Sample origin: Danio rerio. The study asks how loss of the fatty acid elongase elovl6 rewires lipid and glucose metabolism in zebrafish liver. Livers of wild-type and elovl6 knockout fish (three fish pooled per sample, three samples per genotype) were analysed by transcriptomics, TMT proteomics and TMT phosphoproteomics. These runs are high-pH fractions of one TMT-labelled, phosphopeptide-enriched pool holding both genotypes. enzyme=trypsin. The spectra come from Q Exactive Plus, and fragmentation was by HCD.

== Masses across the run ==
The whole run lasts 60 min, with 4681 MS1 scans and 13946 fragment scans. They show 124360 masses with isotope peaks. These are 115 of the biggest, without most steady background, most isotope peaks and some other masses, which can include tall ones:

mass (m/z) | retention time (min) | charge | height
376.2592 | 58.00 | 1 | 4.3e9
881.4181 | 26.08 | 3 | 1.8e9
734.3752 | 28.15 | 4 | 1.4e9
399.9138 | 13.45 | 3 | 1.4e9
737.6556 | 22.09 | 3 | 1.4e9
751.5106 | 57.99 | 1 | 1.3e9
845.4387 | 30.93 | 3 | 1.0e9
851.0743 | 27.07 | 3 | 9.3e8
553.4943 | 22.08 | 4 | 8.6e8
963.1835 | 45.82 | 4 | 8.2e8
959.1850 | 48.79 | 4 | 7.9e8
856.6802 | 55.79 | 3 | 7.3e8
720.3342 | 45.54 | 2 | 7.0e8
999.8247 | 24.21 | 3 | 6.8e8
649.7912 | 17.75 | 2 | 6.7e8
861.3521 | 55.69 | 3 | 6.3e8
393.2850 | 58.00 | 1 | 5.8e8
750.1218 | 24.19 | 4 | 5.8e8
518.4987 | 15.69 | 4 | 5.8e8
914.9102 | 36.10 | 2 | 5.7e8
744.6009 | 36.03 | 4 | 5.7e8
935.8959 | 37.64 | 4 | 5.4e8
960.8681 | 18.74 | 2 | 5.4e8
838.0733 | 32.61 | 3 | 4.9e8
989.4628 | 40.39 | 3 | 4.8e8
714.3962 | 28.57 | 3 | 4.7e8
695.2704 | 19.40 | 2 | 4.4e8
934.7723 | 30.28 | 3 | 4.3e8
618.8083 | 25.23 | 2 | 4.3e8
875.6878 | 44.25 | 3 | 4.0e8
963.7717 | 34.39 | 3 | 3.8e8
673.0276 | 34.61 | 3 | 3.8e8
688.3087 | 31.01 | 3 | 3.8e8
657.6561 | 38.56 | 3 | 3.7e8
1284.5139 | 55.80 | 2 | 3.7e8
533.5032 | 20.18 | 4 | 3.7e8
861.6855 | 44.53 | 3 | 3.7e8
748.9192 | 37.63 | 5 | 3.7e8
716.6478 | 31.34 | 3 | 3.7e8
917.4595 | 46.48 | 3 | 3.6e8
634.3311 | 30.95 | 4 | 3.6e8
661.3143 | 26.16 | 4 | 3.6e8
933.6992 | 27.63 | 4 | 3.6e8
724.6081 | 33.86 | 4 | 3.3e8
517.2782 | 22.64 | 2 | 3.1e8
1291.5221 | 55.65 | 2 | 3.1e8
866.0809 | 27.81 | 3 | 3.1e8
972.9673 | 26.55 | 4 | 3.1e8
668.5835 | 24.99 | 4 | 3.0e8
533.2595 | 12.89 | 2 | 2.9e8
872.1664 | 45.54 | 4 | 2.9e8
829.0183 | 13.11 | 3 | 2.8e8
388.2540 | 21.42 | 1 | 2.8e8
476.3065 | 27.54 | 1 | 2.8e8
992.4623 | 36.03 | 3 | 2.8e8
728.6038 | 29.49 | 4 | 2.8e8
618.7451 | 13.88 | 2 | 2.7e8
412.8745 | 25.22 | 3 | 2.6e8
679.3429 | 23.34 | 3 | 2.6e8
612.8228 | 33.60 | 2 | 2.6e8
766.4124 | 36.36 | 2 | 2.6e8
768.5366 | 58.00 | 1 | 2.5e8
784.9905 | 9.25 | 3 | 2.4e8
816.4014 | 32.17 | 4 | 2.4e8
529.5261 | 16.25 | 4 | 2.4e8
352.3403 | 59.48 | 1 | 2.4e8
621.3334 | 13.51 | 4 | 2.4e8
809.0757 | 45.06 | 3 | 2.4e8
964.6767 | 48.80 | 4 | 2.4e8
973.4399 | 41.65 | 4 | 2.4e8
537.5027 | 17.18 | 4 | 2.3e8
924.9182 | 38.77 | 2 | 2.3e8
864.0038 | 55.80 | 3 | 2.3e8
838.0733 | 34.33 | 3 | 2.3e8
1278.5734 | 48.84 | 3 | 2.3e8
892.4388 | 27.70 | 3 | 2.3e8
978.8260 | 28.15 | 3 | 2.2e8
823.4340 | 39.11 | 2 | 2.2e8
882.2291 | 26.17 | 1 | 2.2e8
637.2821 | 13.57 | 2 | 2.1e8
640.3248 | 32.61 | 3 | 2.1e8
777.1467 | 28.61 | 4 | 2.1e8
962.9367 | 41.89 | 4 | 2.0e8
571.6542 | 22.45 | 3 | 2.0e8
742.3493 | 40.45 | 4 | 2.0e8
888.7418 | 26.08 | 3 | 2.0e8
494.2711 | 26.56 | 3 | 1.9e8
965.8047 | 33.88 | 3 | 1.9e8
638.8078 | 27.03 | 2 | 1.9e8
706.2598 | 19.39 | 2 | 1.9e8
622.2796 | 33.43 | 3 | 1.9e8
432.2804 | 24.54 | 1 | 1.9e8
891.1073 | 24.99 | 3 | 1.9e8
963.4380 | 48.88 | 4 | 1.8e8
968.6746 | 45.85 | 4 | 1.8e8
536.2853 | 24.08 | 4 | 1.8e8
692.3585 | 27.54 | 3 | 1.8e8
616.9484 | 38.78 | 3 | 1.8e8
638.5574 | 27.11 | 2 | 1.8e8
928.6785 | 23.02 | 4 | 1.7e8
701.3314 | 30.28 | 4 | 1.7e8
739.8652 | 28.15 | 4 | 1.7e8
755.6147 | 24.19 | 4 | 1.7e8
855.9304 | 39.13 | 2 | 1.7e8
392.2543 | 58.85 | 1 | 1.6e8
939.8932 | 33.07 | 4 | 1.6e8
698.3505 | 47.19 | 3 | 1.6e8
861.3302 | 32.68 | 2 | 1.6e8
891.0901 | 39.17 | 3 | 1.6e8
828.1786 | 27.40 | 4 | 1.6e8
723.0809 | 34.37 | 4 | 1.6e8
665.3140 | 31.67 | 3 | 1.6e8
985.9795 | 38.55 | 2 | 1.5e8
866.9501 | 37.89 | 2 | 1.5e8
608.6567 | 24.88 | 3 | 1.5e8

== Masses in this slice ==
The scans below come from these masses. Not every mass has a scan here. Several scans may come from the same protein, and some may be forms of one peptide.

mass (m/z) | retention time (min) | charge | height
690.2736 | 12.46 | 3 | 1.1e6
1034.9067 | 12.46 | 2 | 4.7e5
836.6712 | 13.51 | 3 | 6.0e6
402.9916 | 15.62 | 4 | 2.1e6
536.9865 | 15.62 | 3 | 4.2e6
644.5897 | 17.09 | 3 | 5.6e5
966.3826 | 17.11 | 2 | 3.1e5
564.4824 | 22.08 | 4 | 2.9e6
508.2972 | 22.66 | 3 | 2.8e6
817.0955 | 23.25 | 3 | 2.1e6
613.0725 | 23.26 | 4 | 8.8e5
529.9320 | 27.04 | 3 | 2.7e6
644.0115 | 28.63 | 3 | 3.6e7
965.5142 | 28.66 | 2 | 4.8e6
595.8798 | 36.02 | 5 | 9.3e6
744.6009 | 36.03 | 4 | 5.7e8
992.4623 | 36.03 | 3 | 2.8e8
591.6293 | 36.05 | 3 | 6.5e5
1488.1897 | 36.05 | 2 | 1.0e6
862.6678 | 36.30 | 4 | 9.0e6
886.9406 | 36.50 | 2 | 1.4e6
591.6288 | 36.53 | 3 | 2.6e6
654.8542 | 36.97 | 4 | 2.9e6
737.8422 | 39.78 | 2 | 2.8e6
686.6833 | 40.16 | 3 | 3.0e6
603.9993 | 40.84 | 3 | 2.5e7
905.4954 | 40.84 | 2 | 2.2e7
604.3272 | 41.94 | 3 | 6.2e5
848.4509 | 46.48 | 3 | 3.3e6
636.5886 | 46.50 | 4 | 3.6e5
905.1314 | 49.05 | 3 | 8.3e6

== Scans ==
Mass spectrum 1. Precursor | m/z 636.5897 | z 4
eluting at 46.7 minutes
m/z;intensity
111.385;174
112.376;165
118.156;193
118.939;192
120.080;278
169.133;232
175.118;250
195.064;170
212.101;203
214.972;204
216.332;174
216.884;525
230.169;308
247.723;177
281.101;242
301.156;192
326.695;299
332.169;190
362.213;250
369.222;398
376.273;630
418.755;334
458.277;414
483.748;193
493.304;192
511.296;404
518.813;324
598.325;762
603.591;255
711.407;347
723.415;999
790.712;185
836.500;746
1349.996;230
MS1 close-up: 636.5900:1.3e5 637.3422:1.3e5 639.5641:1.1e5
Interpreted peaks: y1 175.118, y3 369.222, y5 511.296, y6 598.325, y7 711.407, b2 458.277, b5 723.415, b6 836.500, intact tag 230.169
Shortlist:
#1 [TMT6plex]-DLPPALVTSSASTS[Phospho]PVLSAAPPR (prob. 0.45)
#2 [TMT6plex]-DLPPALVTSSAS[Phospho]TSPVLSAAPPR (prob. 0.10)
#3 [TMT6plex]-DLPPALVTS[Phospho]SASTSPVLSAAPPR (prob. 0.10)
#4 [TMT6plex]-DLPPALVTSS[Phospho]ASTSPVLSAAPPR (prob. 0.10)
#5 something unlisted (prob. 0.25)
Positional isomers that this scan does not fully resolve.
From: Sal-like protein 1 (sall1a, F1QI36), if the peptide is right

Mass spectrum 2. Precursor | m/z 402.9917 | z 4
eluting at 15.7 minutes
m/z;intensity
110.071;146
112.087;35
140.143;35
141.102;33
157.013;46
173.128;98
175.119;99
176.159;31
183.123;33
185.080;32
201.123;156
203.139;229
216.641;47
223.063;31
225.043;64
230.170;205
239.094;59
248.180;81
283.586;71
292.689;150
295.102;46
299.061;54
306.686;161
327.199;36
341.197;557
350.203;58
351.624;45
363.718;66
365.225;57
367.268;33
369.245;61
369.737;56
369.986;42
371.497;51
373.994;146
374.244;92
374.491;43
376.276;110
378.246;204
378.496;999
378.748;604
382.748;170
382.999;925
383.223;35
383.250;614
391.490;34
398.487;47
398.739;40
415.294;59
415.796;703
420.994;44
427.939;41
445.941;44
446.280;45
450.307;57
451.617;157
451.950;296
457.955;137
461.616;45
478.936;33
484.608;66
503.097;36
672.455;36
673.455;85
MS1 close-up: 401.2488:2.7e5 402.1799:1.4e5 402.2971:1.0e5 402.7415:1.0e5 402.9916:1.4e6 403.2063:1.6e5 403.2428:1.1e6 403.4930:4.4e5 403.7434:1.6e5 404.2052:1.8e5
Interpreted peaks: y1 376.276, y2++ 367.268, y3++ 415.796, b3++ 306.686, y4-H3PO4++ 450.307, b4-H3PO4++ 341.197, p-H3PO4++++ 378.496, p-H2O++++ 398.487, p-NH3++++ 398.739, imm. R-NH3 112.087, intact tag 230.170, p-H3PO4++++ 13C 378.748
Shortlist:
#1 [TMT6plex]-RPES[Phospho]PK[TMT6plex]K[TMT6plex] (prob. 0.50)
#2 something unlisted (prob. 0.50)
From: SHC-transforming protein 2 isoform X2 (shc2, A0A8M6Z438), if the peptide is right

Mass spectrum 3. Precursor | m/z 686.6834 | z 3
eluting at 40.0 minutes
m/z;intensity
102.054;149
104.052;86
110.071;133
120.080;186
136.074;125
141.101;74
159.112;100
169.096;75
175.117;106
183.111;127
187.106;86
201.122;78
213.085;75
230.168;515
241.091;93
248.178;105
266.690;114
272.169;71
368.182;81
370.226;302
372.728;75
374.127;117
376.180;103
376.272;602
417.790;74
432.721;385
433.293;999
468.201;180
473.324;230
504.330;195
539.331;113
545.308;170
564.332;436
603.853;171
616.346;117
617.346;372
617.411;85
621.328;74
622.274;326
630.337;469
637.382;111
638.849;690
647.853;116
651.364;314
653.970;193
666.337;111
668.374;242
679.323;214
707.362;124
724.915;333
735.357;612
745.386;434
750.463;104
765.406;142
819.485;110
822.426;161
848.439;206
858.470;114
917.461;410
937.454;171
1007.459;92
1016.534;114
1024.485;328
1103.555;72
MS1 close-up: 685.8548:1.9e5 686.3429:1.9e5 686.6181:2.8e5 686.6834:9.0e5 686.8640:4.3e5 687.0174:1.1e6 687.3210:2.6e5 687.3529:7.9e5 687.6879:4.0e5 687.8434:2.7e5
Interpreted peaks: y1 376.272, y2 433.293, y3 564.332, y4 651.364, y5 765.406, y6 822.426, y7 937.454, y8 1024.485, b2 468.201, b4 622.274, b5 735.357, b6 848.439, y8-NH3 1007.459, b2-H3PO4 370.226, b5-H3PO4 637.382, b6-H3PO4 750.463, b7-H2O 917.461, b8-H2O 1016.534, b9-H2O 1103.555, a5 707.362, internal SV-CO 159.112, internal SV-H2O 169.096, internal LS-H2O 183.111, internal SV 187.106, internal LS 201.122, internal SN[Deamidated]GN 374.127, imm. M 104.052, intact tag 230.168
Shortlist:
#1 [TMT6plex]-AS[Phospho]PGLLSVSN[Deamidated]GNSMGK[TMT6plex] (prob. 0.90)
From: Myocyte enhancer factor 2D MEF2D (mef2d, Q98870)

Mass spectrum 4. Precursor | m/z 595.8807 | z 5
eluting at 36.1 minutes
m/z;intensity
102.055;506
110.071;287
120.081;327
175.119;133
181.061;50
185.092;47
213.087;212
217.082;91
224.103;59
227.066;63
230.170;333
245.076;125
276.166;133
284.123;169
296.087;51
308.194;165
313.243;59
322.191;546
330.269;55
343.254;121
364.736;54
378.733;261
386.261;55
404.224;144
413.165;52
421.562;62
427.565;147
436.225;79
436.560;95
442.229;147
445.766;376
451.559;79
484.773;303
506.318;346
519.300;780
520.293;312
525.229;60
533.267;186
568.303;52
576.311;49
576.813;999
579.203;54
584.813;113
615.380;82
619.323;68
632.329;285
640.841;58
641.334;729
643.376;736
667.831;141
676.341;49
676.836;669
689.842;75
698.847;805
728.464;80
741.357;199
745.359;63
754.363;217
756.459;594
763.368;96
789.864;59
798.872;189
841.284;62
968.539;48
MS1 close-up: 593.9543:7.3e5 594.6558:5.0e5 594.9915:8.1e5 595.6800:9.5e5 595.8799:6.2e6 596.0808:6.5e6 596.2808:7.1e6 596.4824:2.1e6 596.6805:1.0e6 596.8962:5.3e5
Interpreted peaks: y1 175.119, y2 276.166, y3 404.224, y4 533.267, y5++ 445.766, y6++ 519.300, y7++ 576.813, y8++ 641.334, y9++ 698.847, y10++ 763.368, b1 343.254, b2 506.318, b3 643.376, b3++ 322.191, b4 756.459, b4++ 378.733, b6 968.539, b6++ 484.773, b7++ 520.293, b8++ 584.813, y7-NH3++ 568.303, y8-H2O++ 632.329, y9-H2O++ 689.842, y10-H2O++ 754.363, b9-H3PO4++ 619.323, b10-H3PO4++ 676.836, b11-H3PO4++ 741.357, b12-H3PO4++ 798.872, a3 615.380, a4 728.464, internal PD-CO 185.092, internal PD 213.087, internal DE-CO 217.082, internal DE-H2O 227.066, internal DE 245.076, internal PDA 284.123, internal PDAE 413.165, imm. E 102.055, imm. H 110.071, imm. F 120.081, intact tag 230.170
Shortlist:
#1 [TMT6plex]-IYHLPDAES[Phospho]DEDEDFK[TMT6plex]EQTR (prob. 0.99)
From: Septin (septin2, F1QQN9)

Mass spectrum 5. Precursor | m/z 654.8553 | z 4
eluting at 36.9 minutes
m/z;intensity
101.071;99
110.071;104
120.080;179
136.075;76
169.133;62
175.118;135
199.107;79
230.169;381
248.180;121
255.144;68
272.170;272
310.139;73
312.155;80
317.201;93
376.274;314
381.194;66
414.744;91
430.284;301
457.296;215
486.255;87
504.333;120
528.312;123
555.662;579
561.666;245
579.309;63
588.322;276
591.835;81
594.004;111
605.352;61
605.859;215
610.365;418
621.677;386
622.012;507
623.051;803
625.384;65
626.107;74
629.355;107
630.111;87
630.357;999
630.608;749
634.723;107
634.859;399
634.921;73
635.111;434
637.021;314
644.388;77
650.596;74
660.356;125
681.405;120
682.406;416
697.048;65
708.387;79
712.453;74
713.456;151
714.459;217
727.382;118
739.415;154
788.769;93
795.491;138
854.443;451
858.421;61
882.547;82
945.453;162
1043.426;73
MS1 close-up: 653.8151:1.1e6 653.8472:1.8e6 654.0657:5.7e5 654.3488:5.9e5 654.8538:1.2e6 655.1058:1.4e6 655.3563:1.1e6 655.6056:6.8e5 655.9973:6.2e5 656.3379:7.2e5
Interpreted peaks: y1 175.118, y2 272.170, y5 610.365, y12+++ 588.322, b1 317.201, b2 430.284, b5 739.415, b6 854.443, b8++ 579.309, y2-NH3 255.144, y10-H3PO4++ 681.405, p-H3PO4++++ 630.357, p-NH3++++ 650.596, internal PPD 310.139, imm. Q 101.071, imm. F 120.080, intact tag 230.169, p-H3PO4++++ 13C 630.608
Shortlist:
#1 [TMT6plex]-SLPPDDFRPVEK[TMT6plex]S[Phospho]PQLPR (prob. 0.90)
From: Myelin expression factor 2 (myef2, Q32PS6)

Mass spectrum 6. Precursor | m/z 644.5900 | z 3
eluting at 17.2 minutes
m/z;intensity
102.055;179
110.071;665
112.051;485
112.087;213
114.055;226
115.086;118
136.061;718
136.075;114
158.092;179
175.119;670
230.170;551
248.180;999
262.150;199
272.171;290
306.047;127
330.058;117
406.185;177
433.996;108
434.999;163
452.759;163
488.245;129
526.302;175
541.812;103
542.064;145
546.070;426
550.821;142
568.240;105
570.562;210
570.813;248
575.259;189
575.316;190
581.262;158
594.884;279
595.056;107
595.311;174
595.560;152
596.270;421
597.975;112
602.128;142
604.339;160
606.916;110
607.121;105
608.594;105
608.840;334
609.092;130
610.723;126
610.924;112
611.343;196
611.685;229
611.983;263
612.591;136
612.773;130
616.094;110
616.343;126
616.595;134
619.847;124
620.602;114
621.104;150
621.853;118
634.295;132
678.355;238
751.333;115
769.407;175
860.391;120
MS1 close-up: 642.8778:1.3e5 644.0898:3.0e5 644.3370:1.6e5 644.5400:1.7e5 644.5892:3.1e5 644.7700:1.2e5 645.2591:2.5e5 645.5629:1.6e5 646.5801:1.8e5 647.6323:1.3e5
Interpreted peaks: y1 175.119, y3 406.185, y5 634.295, y7 860.391, b1 114.055, y1-NH3 158.092, y11-H3PO4++ 612.773, imm. E 102.055, imm. H 110.071, imm. R-NH3 112.087
Shortlist:
#1 [Acetyl]-AEETHTGHS[Phospho]PELDC[Carbamidomethyl]AR (prob. 0.85)
#2 [Acetyl]-AEETHT[Phospho]GHSPELDC[Carbamidomethyl]AR (prob. 0.05)
Positional isomers that this scan does not fully resolve.
From: Protein phosphatase 1 regulatory subunit 14A (ppp1r14aa, Q567W8)

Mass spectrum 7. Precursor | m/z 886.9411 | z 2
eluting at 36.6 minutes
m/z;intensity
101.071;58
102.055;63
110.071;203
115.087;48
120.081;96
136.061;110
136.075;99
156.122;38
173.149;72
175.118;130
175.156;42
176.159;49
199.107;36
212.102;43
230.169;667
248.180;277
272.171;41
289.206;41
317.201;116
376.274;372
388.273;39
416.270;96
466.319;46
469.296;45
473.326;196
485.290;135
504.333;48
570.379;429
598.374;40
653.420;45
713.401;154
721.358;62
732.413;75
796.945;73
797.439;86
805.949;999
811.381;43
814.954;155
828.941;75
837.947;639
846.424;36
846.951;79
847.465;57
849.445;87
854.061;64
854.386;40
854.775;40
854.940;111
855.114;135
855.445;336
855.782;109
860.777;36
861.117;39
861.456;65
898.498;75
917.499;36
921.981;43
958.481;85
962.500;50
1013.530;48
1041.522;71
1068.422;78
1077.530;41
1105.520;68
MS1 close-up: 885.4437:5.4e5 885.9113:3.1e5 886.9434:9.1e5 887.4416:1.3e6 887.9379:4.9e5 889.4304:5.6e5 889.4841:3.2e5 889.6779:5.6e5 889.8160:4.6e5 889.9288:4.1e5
Interpreted peaks: y1 376.274, y2 473.326, y3 570.379, y6 962.500, y7 1077.530, b1 317.201, b2 416.270, b5 811.381, y4-CH4SO 653.420, y6-CH4SO 898.498, y7-CH4SO 1013.530, b3-H3PO4 485.290, b4-H3PO4 598.374, b5-H3PO4 713.401, b7-H3PO4 958.481, b8-H3PO4 1105.520, a1 289.206, a2 388.273, p-H3PO4++ 837.947, p-CH4SO++ 854.940, intact tag 230.169
Shortlist:
#1 [TMT6plex]-SVS[Phospho]LDMNM[Oxidation]PPK[TMT6plex] (prob. 0.90)
#2 [TMT6plex]-SVS[Phospho]LDM[Oxidation]NMPPK[TMT6plex] (prob. 0.10)
Positional isomers that this scan does not fully resolve.
From: Nuclear receptor coactivator 2 (ncoa2, Q98TW1)

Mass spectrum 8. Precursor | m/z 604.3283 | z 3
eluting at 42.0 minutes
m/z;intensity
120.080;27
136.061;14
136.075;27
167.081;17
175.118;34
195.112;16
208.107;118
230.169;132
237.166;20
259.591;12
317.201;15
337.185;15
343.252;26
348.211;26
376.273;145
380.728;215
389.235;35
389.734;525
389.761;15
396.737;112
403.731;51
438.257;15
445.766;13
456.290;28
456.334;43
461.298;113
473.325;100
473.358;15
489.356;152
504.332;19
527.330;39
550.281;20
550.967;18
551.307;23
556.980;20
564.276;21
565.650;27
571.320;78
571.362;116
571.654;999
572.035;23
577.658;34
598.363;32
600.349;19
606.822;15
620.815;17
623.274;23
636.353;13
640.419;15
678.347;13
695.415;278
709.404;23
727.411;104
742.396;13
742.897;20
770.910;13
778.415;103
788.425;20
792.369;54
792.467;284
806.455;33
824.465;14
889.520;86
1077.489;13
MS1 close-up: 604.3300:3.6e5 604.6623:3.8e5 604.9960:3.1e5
Interpreted peaks: y1 175.118, y4 456.290, y5 527.330, y6 598.363, y7 695.415, y7++ 348.211, y8 792.467, y8++ 396.737, y9 889.520, b1 343.252, b2 456.334, b3 571.362, b5-H3PO4 727.411, b6-H3PO4 824.465, internal PPAA 337.185, intact tag 230.169
Shortlist:
#1 [TMT6plex]-LLN[Deamidated]S[Phospho]SPPPPAAPLAR (prob. 0.90)
From: F-BAR domain only protein 2 (fcho2, Q502I9)

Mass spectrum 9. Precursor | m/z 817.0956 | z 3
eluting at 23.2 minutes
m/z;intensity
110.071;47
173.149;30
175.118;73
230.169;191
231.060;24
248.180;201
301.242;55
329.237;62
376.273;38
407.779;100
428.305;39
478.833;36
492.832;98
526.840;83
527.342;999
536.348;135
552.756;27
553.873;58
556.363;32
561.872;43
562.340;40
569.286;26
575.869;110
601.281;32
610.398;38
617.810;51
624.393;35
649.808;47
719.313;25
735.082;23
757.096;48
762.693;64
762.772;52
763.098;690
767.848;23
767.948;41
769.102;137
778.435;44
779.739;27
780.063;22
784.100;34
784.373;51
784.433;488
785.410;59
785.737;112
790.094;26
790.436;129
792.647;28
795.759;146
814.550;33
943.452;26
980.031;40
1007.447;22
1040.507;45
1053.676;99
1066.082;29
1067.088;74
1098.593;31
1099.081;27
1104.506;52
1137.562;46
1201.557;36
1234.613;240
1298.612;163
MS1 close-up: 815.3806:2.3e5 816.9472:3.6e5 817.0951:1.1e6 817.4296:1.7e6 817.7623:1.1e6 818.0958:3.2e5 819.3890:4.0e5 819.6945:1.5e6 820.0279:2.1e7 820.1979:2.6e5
Interpreted peaks: y1 175.118, y9 1007.447, y10 1104.506, y10++ 552.756, y11 1201.557, y11++ 601.281, y12 1298.612, y12++ 649.808, b1 329.237, b2 428.305, b3 556.363, b5++ 492.832, y9-CH4SO 943.452, y10-CH4SO 1040.507, y11-CH4SO 1137.562, y11-CH4SO++ 569.286, y12-CH4SO 1234.613, y12-CH4SO++ 617.810, b6-H3PO4 1053.676, b6-H3PO4++ 527.342, b7-H3PO4++ 575.869, b8-H3PO4++ 624.393, a1 301.242, p-H3PO4+++ 784.433, p-CH4SO+++ 795.759, intact tag 230.169
Shortlist:
#1 [TMT6plex]-VVQAK[TMT6plex]S[Phospho]PPPPSTQM[Oxidation]ANSR (prob. 0.99)
From: Myocyte enhancer factor 2D MEF2D (mef2d, Q98870)

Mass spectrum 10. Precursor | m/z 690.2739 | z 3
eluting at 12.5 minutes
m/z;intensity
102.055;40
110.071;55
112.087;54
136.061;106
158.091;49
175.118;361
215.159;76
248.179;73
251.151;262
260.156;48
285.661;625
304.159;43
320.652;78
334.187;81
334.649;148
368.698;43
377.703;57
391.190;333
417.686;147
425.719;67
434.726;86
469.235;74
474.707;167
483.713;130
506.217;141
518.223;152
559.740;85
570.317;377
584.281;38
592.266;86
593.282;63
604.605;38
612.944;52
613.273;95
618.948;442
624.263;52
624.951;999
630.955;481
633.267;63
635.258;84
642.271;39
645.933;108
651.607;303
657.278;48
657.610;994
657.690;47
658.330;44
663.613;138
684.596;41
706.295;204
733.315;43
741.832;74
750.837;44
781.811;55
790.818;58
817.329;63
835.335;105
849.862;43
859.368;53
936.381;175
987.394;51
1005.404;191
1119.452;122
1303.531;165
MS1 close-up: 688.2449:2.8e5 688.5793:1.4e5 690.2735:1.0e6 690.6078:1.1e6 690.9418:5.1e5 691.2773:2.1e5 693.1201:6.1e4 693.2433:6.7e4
Interpreted peaks: y1 175.118, y2 304.159, y3 391.190, y4 506.217, y5 635.258, y6 706.295, y7 835.335, y8 936.381, b2++ 251.151, b3++ 334.649, b6++ 483.713, y1-NH3 158.091, y7-H2O 817.329, y9-H3PO4 1005.404, y10-H3PO4 1119.452, y12-H3PO4 1303.531, b3-H3PO4 570.317, b3-H3PO4++ 285.661, b4-H3PO4++ 334.187, b5-H3PO4++ 377.703, b5-H2O++ 417.686, b6-H3PO4++ 434.726, b6-H2O++ 474.707, b7-H3PO4++ 518.223, b9-H3PO4++ 633.267, b12-H3PO4++ 790.818, p-H3PO4+++ 657.610, p-NH3+++ 684.596, imm. E 102.055, imm. R-NH3 112.087
Shortlist:
#1 [TMT6plex]-RDS[Phospho]PSNS[Phospho]TEAEDSER (prob. 0.98)
From: Methionine--tRNA ligase, cytoplasmic (mars1, A0AB32TPL0)

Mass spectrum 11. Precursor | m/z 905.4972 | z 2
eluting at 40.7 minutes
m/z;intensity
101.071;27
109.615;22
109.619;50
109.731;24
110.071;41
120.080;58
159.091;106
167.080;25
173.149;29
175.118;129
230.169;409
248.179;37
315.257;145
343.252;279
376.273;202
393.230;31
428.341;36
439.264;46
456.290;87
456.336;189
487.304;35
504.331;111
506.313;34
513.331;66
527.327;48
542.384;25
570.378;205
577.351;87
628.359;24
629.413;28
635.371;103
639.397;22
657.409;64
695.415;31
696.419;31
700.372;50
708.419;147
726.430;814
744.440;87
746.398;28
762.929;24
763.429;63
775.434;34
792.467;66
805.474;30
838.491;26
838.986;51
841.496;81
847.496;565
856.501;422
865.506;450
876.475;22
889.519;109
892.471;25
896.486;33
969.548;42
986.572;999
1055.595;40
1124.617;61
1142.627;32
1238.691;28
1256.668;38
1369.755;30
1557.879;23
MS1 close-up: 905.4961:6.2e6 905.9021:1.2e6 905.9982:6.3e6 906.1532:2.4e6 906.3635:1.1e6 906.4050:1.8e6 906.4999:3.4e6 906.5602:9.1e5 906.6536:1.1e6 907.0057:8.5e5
Against scan 8, this peptide measures about 0.98 Da lighter. Recurring here: that scan's b1, b2, y1, y4, y5, y7, y8 and y9. Shifted by that mass: that scan's b3 to 570.378.
Interpreted peaks: y1 175.118, y4 456.290, y5 527.327, y7 695.415, y8 792.467, y9 889.519, y10 986.572, b1 343.252, b2 456.336, b3 570.378, b4 657.409, y4-NH3 439.264, y8-NH3 775.434, y10-NH3 969.548, y11-H3PO4 1055.595, y12-H3PO4 1142.627, y13-H3PO4 1256.668, y14-H3PO4 1369.755, b4-H2O 639.397, b5-H3PO4 726.430, a1 315.257, a2 428.341, a3 542.384, a4 629.413, p-H3PO4++ 856.501, p-H2O++ 896.486, intact tag 230.169
Shortlist:
#1 [TMT6plex]-LLNSS[Phospho]PPPPAAPLAR (prob. 0.99)
From: F-BAR domain only protein 2 (fcho2, Q502I9)

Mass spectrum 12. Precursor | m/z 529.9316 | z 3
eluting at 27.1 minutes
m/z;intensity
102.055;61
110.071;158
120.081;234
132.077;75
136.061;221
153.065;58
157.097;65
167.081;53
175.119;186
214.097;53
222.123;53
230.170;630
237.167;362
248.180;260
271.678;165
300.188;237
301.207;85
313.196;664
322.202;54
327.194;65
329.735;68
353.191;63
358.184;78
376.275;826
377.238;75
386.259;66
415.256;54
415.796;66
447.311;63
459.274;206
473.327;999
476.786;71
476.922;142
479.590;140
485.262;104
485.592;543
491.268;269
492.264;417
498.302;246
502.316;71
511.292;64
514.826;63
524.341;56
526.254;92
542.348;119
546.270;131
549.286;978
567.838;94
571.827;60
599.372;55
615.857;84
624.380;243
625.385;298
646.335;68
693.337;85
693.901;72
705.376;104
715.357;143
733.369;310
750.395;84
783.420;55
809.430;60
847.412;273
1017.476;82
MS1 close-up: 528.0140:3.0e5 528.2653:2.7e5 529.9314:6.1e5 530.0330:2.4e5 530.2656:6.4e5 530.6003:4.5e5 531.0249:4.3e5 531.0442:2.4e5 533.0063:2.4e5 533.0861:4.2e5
Interpreted peaks: y1 376.275, y2 473.327, y2++ 237.167, b1 377.238, b2 492.264, b3 549.286, b4 646.335, b5 733.369, b6 847.412, y3-H3PO4 542.348, y3-H3PO4++ 271.678, y4-H3PO4++ 322.202, b5-H2O 715.357, b8-H3PO4 1017.476, a5 705.376, imm. F 120.081, intact tag 230.170
Shortlist:
#1 [TMT6plex]-FDGPSNTS[Phospho]PK[TMT6plex] (prob. 0.99)
From: Uncharacterized protein isoform X1 (LOC101884022, A0AC58IBV5)

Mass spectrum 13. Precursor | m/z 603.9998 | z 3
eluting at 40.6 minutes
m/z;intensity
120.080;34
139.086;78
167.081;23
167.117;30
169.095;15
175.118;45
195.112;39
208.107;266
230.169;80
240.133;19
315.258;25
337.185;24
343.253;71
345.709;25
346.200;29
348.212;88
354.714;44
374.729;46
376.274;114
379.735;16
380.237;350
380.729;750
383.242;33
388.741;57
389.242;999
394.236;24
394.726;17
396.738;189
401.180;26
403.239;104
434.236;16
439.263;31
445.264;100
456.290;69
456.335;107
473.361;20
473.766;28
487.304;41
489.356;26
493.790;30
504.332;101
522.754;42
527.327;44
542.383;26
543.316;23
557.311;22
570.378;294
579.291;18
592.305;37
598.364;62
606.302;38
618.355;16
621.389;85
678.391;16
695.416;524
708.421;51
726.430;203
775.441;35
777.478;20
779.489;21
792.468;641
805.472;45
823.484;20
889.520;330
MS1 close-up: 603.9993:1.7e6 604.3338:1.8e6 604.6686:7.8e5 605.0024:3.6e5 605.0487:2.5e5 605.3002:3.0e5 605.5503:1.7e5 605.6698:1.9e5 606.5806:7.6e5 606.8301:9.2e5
The same neutral mass as scan 11, at another charge and at about the same time. The peaks in common include that scan's b2, b3, y1, y4, y5, y7, y8 and y9.
Interpreted peaks: y1 175.118, y4 456.290, y5 527.327, y6 598.364, y7 695.416, y7++ 348.212, y8 792.468, y8++ 396.738, y9 889.520, y9++ 445.264, y10++ 493.790, b1 343.253, b2 456.335, b3 570.378, y4-NH3 439.263, y7-NH3 678.391, y8-NH3 775.441, b5-H3PO4 726.430, b6-H3PO4 823.484, a1 315.258, a3 542.383, internal PP-CO 167.117, internal PA 169.095, internal PP 195.112, internal PAA 240.133, internal PPAA 337.185, internal PPPAA 434.236, intact tag 230.169
Shortlist:
#1 [TMT6plex]-LLNSS[Phospho]PPPPAAPLAR (prob. 0.75)
#2 [TMT6plex]-LLNS[Phospho]SPPPPAAPLAR (prob. 0.20)
Positional isomers that this scan does not fully resolve.
From: F-BAR domain only protein 2 (fcho2, Q502I9)

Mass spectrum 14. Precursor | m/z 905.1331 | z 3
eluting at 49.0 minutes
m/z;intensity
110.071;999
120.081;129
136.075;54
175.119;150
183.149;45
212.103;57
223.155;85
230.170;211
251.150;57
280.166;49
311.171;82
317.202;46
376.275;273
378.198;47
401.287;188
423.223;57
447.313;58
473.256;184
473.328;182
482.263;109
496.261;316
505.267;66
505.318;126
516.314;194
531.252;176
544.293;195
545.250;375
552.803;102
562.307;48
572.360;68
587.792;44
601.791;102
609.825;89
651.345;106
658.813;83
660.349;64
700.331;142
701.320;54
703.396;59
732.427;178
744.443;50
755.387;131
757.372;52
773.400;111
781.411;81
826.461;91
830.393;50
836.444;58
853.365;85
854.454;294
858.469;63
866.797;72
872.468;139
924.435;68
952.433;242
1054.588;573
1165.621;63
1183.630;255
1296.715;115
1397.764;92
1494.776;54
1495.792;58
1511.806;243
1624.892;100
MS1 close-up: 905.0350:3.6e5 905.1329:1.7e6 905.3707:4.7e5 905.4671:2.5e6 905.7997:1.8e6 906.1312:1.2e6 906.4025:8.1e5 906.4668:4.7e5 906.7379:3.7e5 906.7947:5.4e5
Interpreted peaks: y1 175.119, y3 401.287, y4 516.314, y7 858.469, y9 1054.588, y10 1183.630, y11 1296.715, y12 1397.764, y13 1511.806, y14 1624.892, b1 317.202, b6 853.365, b7 952.433, b8++ 545.250, b9++ 601.791, b10++ 658.813, b13++ 830.393, y10-H2O 1165.621, y13-NH3 1494.776, b3-H3PO4 473.256, b4-H3PO4 544.293, b6-H3PO4 755.387, b7-H3PO4 854.454, b8-H3PO4++ 496.261, b9-H3PO4++ 552.803, b10-H3PO4++ 609.825, b11-H3PO4++ 660.349, b11-H2O++ 700.331, b12-NH3++ 757.372, b13-H3PO4++ 781.411, a7 924.435, p-H3PO4+++ 872.468, internal PN 212.103, internal HI-CO 223.155, internal HI 251.150, internal PNV 311.171, imm. H 110.071, intact tag 230.170, y13-NH3 13C 1495.792
Shortlist:
#1 [TMT6plex]-SSS[Phospho]APNVHINTIEPVNIDDLIR (prob. 0.65)
#2 [TMT6plex]-SS[Phospho]SAPNVHINTIEPVNIDDLIR (prob. 0.30)
Positional isomers that this scan does not fully resolve.
From: non-specific serine/threonine protein kinase (braf, Q1LYG2)

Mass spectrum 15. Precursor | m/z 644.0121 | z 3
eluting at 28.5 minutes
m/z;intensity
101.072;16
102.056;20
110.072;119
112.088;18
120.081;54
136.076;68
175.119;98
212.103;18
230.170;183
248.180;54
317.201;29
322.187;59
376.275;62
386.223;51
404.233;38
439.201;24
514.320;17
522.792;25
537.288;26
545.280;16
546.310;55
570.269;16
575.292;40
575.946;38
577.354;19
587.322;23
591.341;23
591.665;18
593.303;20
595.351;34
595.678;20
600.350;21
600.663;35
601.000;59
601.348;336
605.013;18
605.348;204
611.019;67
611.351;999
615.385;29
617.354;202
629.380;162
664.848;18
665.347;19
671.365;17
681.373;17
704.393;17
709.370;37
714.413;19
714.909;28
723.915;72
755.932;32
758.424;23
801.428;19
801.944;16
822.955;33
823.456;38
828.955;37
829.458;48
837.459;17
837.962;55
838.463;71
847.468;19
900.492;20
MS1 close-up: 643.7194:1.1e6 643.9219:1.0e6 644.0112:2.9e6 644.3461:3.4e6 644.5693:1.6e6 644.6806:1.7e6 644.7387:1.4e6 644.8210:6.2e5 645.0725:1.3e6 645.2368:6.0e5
Interpreted peaks: y1 175.119, y2 322.187, b1 317.201, b2 404.233, b4 600.350, b6 801.428, b7 900.492, b8++ 629.380, y5-H3PO4 575.292, y11-H3PO4++ 714.909, y12-H3PO4++ 758.424, b2-H2O 386.223, b11-H3PO4++ 755.932, p-H3PO4+++ 611.351, imm. R-NH3 112.088, imm. F 120.081, intact tag 230.170
Shortlist:
#1 [TMT6plex]-SSPVSNVK[TMT6plex]PSS[Phospho]FR (prob. 0.65)
#2 [TMT6plex]-SSPVSNVK[TMT6plex]PS[Phospho]SFR (prob. 0.30)
Positional isomers that this scan does not fully resolve.
From: FYN-binding protein 1 isoform X1 (fyb1b, A0AB32TFE0)

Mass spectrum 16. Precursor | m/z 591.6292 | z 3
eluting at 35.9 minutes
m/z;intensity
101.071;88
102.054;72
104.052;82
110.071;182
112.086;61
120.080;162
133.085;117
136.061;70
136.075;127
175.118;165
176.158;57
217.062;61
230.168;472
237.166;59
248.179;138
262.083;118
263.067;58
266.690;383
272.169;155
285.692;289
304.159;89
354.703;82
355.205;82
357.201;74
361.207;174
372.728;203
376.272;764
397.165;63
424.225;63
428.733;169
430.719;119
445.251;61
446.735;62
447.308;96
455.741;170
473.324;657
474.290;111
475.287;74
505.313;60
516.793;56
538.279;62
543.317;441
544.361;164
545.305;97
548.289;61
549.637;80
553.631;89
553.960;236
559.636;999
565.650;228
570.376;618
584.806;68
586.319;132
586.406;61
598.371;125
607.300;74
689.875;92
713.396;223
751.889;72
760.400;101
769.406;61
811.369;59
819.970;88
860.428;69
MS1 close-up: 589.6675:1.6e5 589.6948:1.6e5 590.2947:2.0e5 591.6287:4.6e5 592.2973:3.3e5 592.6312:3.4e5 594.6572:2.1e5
The same neutral mass as scan 7, in a different charge state. A modification may sit on another residue here, which would move the fragments between the two sites. Shared peaks include scan 7's b5, y1, y2 and y3.
Interpreted peaks: y1 376.272, y2 473.324, y2++ 237.166, y3 570.376, y3++ 285.692, b1 397.165, b5 811.369, b4-H3PO4 598.371, b5-H3PO4 713.396, b6-H3PO4 860.428, imm. M 104.052, intact tag 230.168
Shortlist:
#1 [TMT6plex]-S[Phospho]VSLDM[Oxidation]NMPPK[TMT6plex] (prob. 0.55)
#2 [TMT6plex]-SVS[Phospho]LDM[Oxidation]NMPPK[TMT6plex] (prob. 0.40)
Positional isomers that this scan does not fully resolve.
From: Nuclear receptor coactivator 2 (ncoa2, Q98TW1)

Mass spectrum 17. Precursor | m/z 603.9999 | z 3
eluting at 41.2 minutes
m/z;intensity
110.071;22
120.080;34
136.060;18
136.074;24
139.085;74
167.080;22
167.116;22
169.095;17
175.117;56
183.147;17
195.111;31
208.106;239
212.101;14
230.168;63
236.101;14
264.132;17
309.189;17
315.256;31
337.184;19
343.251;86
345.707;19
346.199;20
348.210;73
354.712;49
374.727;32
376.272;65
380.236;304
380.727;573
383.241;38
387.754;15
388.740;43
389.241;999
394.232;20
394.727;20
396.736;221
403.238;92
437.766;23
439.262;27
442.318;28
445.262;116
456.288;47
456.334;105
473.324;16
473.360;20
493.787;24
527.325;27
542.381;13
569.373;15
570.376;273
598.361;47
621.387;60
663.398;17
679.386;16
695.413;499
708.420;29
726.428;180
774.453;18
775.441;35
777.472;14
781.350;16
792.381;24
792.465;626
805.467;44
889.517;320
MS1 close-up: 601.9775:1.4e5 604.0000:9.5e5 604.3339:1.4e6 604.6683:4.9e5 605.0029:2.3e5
Same neutral mass as scan 11, at another charge and at about the same time. Shared peaks include that scan's b2, b3, y1, y4, y5, y7, y8 and y9.
Interpreted peaks: y1 175.117, y4 456.288, y5 527.325, y6 598.361, y7 695.413, y7++ 348.210, y8 792.465, y8++ 396.736, y9 889.517, y9++ 445.262, y10++ 493.787, b1 343.251, b2 456.334, b3 570.376, y4-NH3 439.262, y8-NH3 775.441, b5-H3PO4 726.428, a1 315.256, a3 542.381, internal PP-CO 167.116, internal PA 169.095, internal PP 195.111, internal PPAA 337.184, intact tag 230.168
Shortlist:
#1 [TMT6plex]-LLNSS[Phospho]PPPPAAPLAR (prob. 0.75)
#2 [TMT6plex]-LLNS[Phospho]SPPPPAAPLAR (prob. 0.20)
Positional isomers that this scan does not fully resolve.
From: F-BAR domain only protein 2 (fcho2, Q502I9)

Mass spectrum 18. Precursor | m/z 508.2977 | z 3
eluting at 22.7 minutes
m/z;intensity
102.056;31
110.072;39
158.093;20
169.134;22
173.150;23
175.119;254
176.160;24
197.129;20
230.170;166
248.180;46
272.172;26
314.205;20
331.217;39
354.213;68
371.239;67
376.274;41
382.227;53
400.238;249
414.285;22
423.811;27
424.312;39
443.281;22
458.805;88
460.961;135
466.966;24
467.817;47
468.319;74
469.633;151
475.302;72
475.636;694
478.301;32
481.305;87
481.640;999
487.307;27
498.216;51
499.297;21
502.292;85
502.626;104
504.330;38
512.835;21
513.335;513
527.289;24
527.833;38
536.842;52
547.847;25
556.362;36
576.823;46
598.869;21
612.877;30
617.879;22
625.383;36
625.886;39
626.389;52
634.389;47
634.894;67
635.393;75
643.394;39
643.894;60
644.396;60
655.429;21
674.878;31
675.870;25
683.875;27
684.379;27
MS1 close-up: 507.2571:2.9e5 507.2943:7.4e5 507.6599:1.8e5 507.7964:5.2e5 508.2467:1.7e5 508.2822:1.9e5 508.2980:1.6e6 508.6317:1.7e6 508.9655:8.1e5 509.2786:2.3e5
Interpreted peaks: y1 175.119, y3 371.239, y5++ 414.285, y7++ 513.335, b1 331.217, b2 498.216, b5++ 527.289, b6++ 576.823, b8++ 674.878, y1-NH3 158.093, y3-NH3 354.213, y7-H2O++ 504.330, y8-H3PO4++ 547.847, b2-H3PO4 400.238, b5-H3PO4++ 478.301, b6-H3PO4++ 527.833, p-H3PO4+++ 475.636, p-H2O+++ 502.292, internal VP-CO 169.134, internal VP 197.129, internal PTK[TMT6plex] 556.362, internal PTK[TMT6plex]V 655.429, intact tag 230.170, p-H2O+++ 13C 502.626
Shortlist:
#1 [TMT6plex]-TS[Phospho]PTK[TMT6plex]VPVR (prob. 0.99)
From: Dihydropyrimidinase-related protein 3 (dpysl3, Q52PJ5)

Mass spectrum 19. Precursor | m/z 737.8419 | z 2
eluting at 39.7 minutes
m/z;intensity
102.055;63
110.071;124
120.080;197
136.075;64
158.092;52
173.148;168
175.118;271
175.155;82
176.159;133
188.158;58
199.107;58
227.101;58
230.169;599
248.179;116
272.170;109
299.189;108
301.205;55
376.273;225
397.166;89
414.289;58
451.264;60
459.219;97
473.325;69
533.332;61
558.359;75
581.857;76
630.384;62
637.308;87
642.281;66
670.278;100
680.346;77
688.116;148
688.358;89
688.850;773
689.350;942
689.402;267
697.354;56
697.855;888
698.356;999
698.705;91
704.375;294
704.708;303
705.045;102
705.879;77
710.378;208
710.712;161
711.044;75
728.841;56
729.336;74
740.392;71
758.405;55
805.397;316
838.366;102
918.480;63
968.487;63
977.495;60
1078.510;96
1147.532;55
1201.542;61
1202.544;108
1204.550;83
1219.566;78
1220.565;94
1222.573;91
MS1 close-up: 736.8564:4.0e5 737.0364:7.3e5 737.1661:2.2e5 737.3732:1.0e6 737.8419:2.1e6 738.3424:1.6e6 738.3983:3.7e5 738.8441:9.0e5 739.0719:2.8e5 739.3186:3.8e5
Interpreted peaks: y1 175.118, y5 637.308, y7 805.397, y8 918.480, y9 1078.510, b1 397.166, b3 670.278, b5 838.366, y1-NH3 158.092, b2-H3PO4 459.219, b5-H3PO4 740.392, b7-H3PO4 968.487, a3 642.281, p-H3PO4++ 688.850, imm. F 120.080, intact tag 230.169, p-H3PO4++ 13C 689.350
Shortlist:
#1 [TMT6plex]-S[Phospho]C[Carbamidomethyl]LPAPMFSR (prob. 0.99)
From: Oxysterol-binding protein (osbpl2b, A0A8M2B8V1)

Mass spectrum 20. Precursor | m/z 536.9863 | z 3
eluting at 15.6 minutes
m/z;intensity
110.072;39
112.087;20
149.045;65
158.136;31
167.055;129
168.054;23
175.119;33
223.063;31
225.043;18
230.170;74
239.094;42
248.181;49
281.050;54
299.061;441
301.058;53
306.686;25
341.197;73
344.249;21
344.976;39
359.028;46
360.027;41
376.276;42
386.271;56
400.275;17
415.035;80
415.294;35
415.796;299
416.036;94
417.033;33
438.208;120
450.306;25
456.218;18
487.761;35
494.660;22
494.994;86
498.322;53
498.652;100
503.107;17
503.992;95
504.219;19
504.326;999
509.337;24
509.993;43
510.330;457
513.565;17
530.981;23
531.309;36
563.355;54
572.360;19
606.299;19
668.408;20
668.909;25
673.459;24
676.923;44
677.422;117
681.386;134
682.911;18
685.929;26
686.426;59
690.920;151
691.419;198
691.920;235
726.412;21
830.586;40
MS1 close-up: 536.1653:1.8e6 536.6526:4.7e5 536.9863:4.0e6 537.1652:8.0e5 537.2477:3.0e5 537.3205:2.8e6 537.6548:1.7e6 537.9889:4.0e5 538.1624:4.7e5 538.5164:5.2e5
Interpreted peaks: none
Shortlist: unknown

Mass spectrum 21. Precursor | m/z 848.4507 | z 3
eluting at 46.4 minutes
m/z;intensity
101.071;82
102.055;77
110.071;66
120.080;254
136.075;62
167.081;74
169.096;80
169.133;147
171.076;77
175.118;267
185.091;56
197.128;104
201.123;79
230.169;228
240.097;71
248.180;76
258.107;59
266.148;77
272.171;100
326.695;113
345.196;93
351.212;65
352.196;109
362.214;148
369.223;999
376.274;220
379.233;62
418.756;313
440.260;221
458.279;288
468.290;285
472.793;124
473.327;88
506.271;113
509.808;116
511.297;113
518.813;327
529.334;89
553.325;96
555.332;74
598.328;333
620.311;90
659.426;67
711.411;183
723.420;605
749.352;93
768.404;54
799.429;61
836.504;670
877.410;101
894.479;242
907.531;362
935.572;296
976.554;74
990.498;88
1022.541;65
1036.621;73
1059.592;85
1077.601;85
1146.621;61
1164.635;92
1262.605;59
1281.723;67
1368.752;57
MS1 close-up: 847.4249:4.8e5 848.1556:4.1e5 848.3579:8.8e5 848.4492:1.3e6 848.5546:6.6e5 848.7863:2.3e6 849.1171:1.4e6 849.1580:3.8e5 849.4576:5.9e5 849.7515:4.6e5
Interpreted peaks: y1 175.118, y2 272.171, y3 369.223, y4 440.260, y5 511.297, y6 598.328, y7 711.411, y9 907.531, y12 1262.605, b1 345.196, b2 458.279, b3 555.332, b5 723.420, b6 836.504, b7 935.572, b8 1036.621, b11 1281.723, b12 1368.752, y3-H2O 351.212, y3-NH3 352.196, y10-H3PO4 976.554, y11-H3PO4 1077.601, y12-H3PO4 1164.635, internal PA 169.096, internal PV-CO 169.133, internal PV 197.128, internal VT 201.123, internal PPA 266.148, internal LPPA 379.233, intact tag 230.169
Shortlist:
#1 [TMT6plex]-DLPPALVTSSASTS[Phospho]PVLSAAPPR (prob. 0.98)
From: Sal-like protein 1 (sall1a, F1QI36)

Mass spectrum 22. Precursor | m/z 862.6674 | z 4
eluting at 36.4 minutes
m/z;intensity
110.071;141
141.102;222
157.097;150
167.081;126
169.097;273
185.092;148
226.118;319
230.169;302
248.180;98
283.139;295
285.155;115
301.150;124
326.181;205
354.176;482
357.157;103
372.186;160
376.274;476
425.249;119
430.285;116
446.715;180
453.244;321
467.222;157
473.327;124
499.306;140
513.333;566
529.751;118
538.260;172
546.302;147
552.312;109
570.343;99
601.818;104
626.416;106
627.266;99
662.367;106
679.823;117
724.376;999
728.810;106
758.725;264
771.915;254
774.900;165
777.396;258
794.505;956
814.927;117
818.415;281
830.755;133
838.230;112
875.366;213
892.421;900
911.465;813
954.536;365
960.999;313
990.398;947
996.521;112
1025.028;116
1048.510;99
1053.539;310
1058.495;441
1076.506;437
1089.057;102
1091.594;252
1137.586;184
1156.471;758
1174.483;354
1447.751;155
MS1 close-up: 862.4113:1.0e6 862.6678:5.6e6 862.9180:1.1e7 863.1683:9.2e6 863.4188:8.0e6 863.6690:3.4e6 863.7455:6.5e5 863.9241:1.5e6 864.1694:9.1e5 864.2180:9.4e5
Interpreted peaks: y1 376.274, y2 513.333, y3 626.416, y5 794.505, y6 954.536, y7 1091.594, y7++ 546.302, y10 1447.751, y10++ 724.376, y11++ 774.900, y12++ 818.415, y14++ 911.465, y15++ 960.999, y16++ 996.521, y17++ 1025.028, y18++ 1053.539, y19++ 1089.057, y20++ 1137.586, y20+++ 758.725, b2 430.285, b5 875.366, b6 990.398, b8 1174.483, y8-NH3++ 601.818, b3-H3PO4 499.306, b4-H3PO4 662.367, b5-H3PO4 777.396, b6-H3PO4 892.421, b8-H3PO4 1076.506, b8-H2O 1156.471, internal PA-CO 141.102, internal PS-CO 157.097, internal PS-H2O 167.081, internal PA 169.097, internal PS 185.092, internal PAG 226.118, internal PAGG 283.139, internal GGAV 285.155, internal PAGGA 354.176, internal PMQ 357.157, internal PAGGAV 453.244, internal PSPAGG 467.222, imm. H 110.071, intact tag 230.169
Shortlist:
#1 [TMT6plex]-SLS[Phospho]YDDPSPAGGAVVSSTPMQHC[Carbamidomethyl]PAIHK[TMT6plex] (prob. 0.90)
#2 [TMT6plex]-S[Phospho]LSYDDPSPAGGAVVSSTPMQHC[Carbamidomethyl]PAIHK[TMT6plex] (prob. 0.10)
Positional isomers that this scan does not fully resolve.
From: 5'-(N(7)-methylguanosine 5'-triphospho)-[mRNA] hydrolase (dcp1b, A0A8M9Q0R5)

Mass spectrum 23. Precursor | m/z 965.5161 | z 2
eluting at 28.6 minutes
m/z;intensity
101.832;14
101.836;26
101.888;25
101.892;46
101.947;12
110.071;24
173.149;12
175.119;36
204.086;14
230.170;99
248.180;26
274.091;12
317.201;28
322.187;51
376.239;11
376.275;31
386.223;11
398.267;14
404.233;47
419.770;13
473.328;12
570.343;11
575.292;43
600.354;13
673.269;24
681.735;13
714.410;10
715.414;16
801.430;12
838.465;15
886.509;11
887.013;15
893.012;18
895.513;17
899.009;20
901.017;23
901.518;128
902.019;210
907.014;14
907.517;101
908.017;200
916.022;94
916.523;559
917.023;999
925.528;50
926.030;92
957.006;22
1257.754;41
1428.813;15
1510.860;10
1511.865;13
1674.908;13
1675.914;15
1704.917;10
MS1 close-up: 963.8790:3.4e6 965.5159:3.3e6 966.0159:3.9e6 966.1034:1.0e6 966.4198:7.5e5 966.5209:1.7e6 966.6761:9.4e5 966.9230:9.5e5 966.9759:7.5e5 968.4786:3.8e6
Interpreted peaks: y1 175.119, y2 322.187, y5 673.269, b1 317.201, b2 404.233, b4 600.354, b6 801.430, b8 1257.754, y5-H3PO4 575.292, y11-H3PO4 1428.813, b2-H2O 386.223, b11-H3PO4 1510.860, a2 376.239, p-H3PO4++ 916.523, p-NH3++ 957.006, intact tag 230.170, p-H3PO4++ 13C 917.023, b11-H3PO4 13C 1511.865
Shortlist:
#1 [TMT6plex]-SSPVSNVK[TMT6plex]PSS[Phospho]FR (prob. 0.70)
#2 [TMT6plex]-SSPVSNVK[TMT6plex]PS[Phospho]SFR (prob. 0.30)
Positional isomers that this scan does not fully resolve.
From: FYN-binding protein 1 isoform X1 (fyb1b, A0AB32TFE0)

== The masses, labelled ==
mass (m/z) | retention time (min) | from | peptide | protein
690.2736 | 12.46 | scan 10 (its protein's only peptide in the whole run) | [TMT6plex]-RDS[Phospho]PSNS[Phospho]TEAEDSER | mars1 (rests on one peptide)
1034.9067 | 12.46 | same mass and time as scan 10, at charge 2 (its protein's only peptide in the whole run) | [TMT6plex]-RDS[Phospho]PSNS[Phospho]TEAEDSER | mars1 (rests on one peptide)
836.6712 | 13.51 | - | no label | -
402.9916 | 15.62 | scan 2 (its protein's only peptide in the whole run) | [TMT6plex]-RPES[Phospho]PK[TMT6plex]K[TMT6plex] (only a guess) | shc2, if the peptide is right (rests on one peptide)
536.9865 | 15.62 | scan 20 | no label | -
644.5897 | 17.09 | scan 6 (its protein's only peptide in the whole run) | [Acetyl]-AEETHTGHS[Phospho]PELDC[Carbamidomethyl]AR (site uncertain) | ppp1r14aa (rests on one peptide)
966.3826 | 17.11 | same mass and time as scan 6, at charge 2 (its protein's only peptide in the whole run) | [Acetyl]-AEETHTGHS[Phospho]PELDC[Carbamidomethyl]AR (site uncertain) | ppp1r14aa (rests on one peptide)
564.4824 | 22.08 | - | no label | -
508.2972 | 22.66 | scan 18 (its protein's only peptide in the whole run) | [TMT6plex]-TS[Phospho]PTK[TMT6plex]VPVR | dpysl3 (rests on one peptide)
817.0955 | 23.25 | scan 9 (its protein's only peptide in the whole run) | [TMT6plex]-VVQAK[TMT6plex]S[Phospho]PPPPSTQM[Oxidation]ANSR | mef2d (rests on one peptide)
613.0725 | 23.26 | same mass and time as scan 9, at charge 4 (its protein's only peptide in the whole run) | [TMT6plex]-VVQAK[TMT6plex]S[Phospho]PPPPSTQM[Oxidation]ANSR | mef2d (rests on one peptide)
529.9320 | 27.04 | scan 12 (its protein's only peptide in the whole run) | [TMT6plex]-FDGPSNTS[Phospho]PK[TMT6plex] | Uncharacterized protein isoform X1 (A0AC58IBV5) (rests on one peptide)
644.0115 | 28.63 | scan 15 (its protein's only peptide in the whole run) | [TMT6plex]-SSPVSNVK[TMT6plex]PSS[Phospho]FR (site uncertain) | fyb1b (rests on one peptide)
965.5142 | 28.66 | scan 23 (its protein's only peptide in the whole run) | [TMT6plex]-SSPVSNVK[TMT6plex]PSS[Phospho]FR (site uncertain) | fyb1b (rests on one peptide)
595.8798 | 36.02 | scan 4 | [TMT6plex]-IYHLPDAES[Phospho]DEDEDFK[TMT6plex]EQTR | septin2
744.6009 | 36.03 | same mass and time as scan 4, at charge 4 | [TMT6plex]-IYHLPDAES[Phospho]DEDEDFK[TMT6plex]EQTR | septin2
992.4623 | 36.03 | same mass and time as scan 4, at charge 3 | [TMT6plex]-IYHLPDAES[Phospho]DEDEDFK[TMT6plex]EQTR | septin2
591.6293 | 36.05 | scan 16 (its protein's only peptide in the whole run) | [TMT6plex]-S[Phospho]VSLDM[Oxidation]NMPPK[TMT6plex] (site uncertain) | ncoa2 (rests on one peptide)
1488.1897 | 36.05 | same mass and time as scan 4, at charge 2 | [TMT6plex]-IYHLPDAES[Phospho]DEDEDFK[TMT6plex]EQTR | septin2
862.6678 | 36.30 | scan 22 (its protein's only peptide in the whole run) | [TMT6plex]-SLS[Phospho]YDDPSPAGGAVVSSTPMQHC[Carbamidomethyl]PAIHK[TMT6plex] (site uncertain) | dcp1b (rests on one peptide)
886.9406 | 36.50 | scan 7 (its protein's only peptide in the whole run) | [TMT6plex]-SVS[Phospho]LDMNM[Oxidation]PPK[TMT6plex] (site uncertain) | ncoa2 (rests on one peptide)
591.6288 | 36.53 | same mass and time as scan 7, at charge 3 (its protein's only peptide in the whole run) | [TMT6plex]-SVS[Phospho]LDMNM[Oxidation]PPK[TMT6plex] (site uncertain) | ncoa2 (rests on one peptide)
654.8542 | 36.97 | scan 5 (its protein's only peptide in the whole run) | [TMT6plex]-SLPPDDFRPVEK[TMT6plex]S[Phospho]PQLPR | myef2 (rests on one peptide)
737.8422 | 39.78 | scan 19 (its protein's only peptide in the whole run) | [TMT6plex]-S[Phospho]C[Carbamidomethyl]LPAPMFSR | osbpl2b (rests on one peptide)
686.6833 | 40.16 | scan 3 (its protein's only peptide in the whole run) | [TMT6plex]-AS[Phospho]PGLLSVSN[Deamidated]GNSMGK[TMT6plex] | mef2d (rests on one peptide)
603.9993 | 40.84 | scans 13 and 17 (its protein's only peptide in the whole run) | [TMT6plex]-LLNSS[Phospho]PPPPAAPLAR (site uncertain) | fcho2 (rests on one peptide)
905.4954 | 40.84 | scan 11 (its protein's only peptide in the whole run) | [TMT6plex]-LLNSS[Phospho]PPPPAAPLAR | fcho2 (rests on one peptide)
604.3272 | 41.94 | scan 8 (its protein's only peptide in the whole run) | [TMT6plex]-LLN[Deamidated]S[Phospho]SPPPPAAPLAR | fcho2 (rests on one peptide)
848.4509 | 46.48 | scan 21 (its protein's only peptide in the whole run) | [TMT6plex]-DLPPALVTSSASTS[Phospho]PVLSAAPPR | sall1a (rests on one peptide)
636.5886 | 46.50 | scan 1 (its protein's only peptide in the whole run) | [TMT6plex]-DLPPALVTSSASTS[Phospho]PVLSAAPPR (only a guess) | sall1a, if the peptide is right (rests on one peptide)
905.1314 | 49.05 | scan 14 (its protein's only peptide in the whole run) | [TMT6plex]-SSS[Phospho]APNVHINTIEPVNIDDLIR (site uncertain) | braf (rests on one peptide)

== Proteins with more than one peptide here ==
- Scans 3 and 9: 2 peptides of Myocyte enhancer factor 2D MEF2D (mef2d, Q98870). These scans cover residues 229-262 of its 529 residues.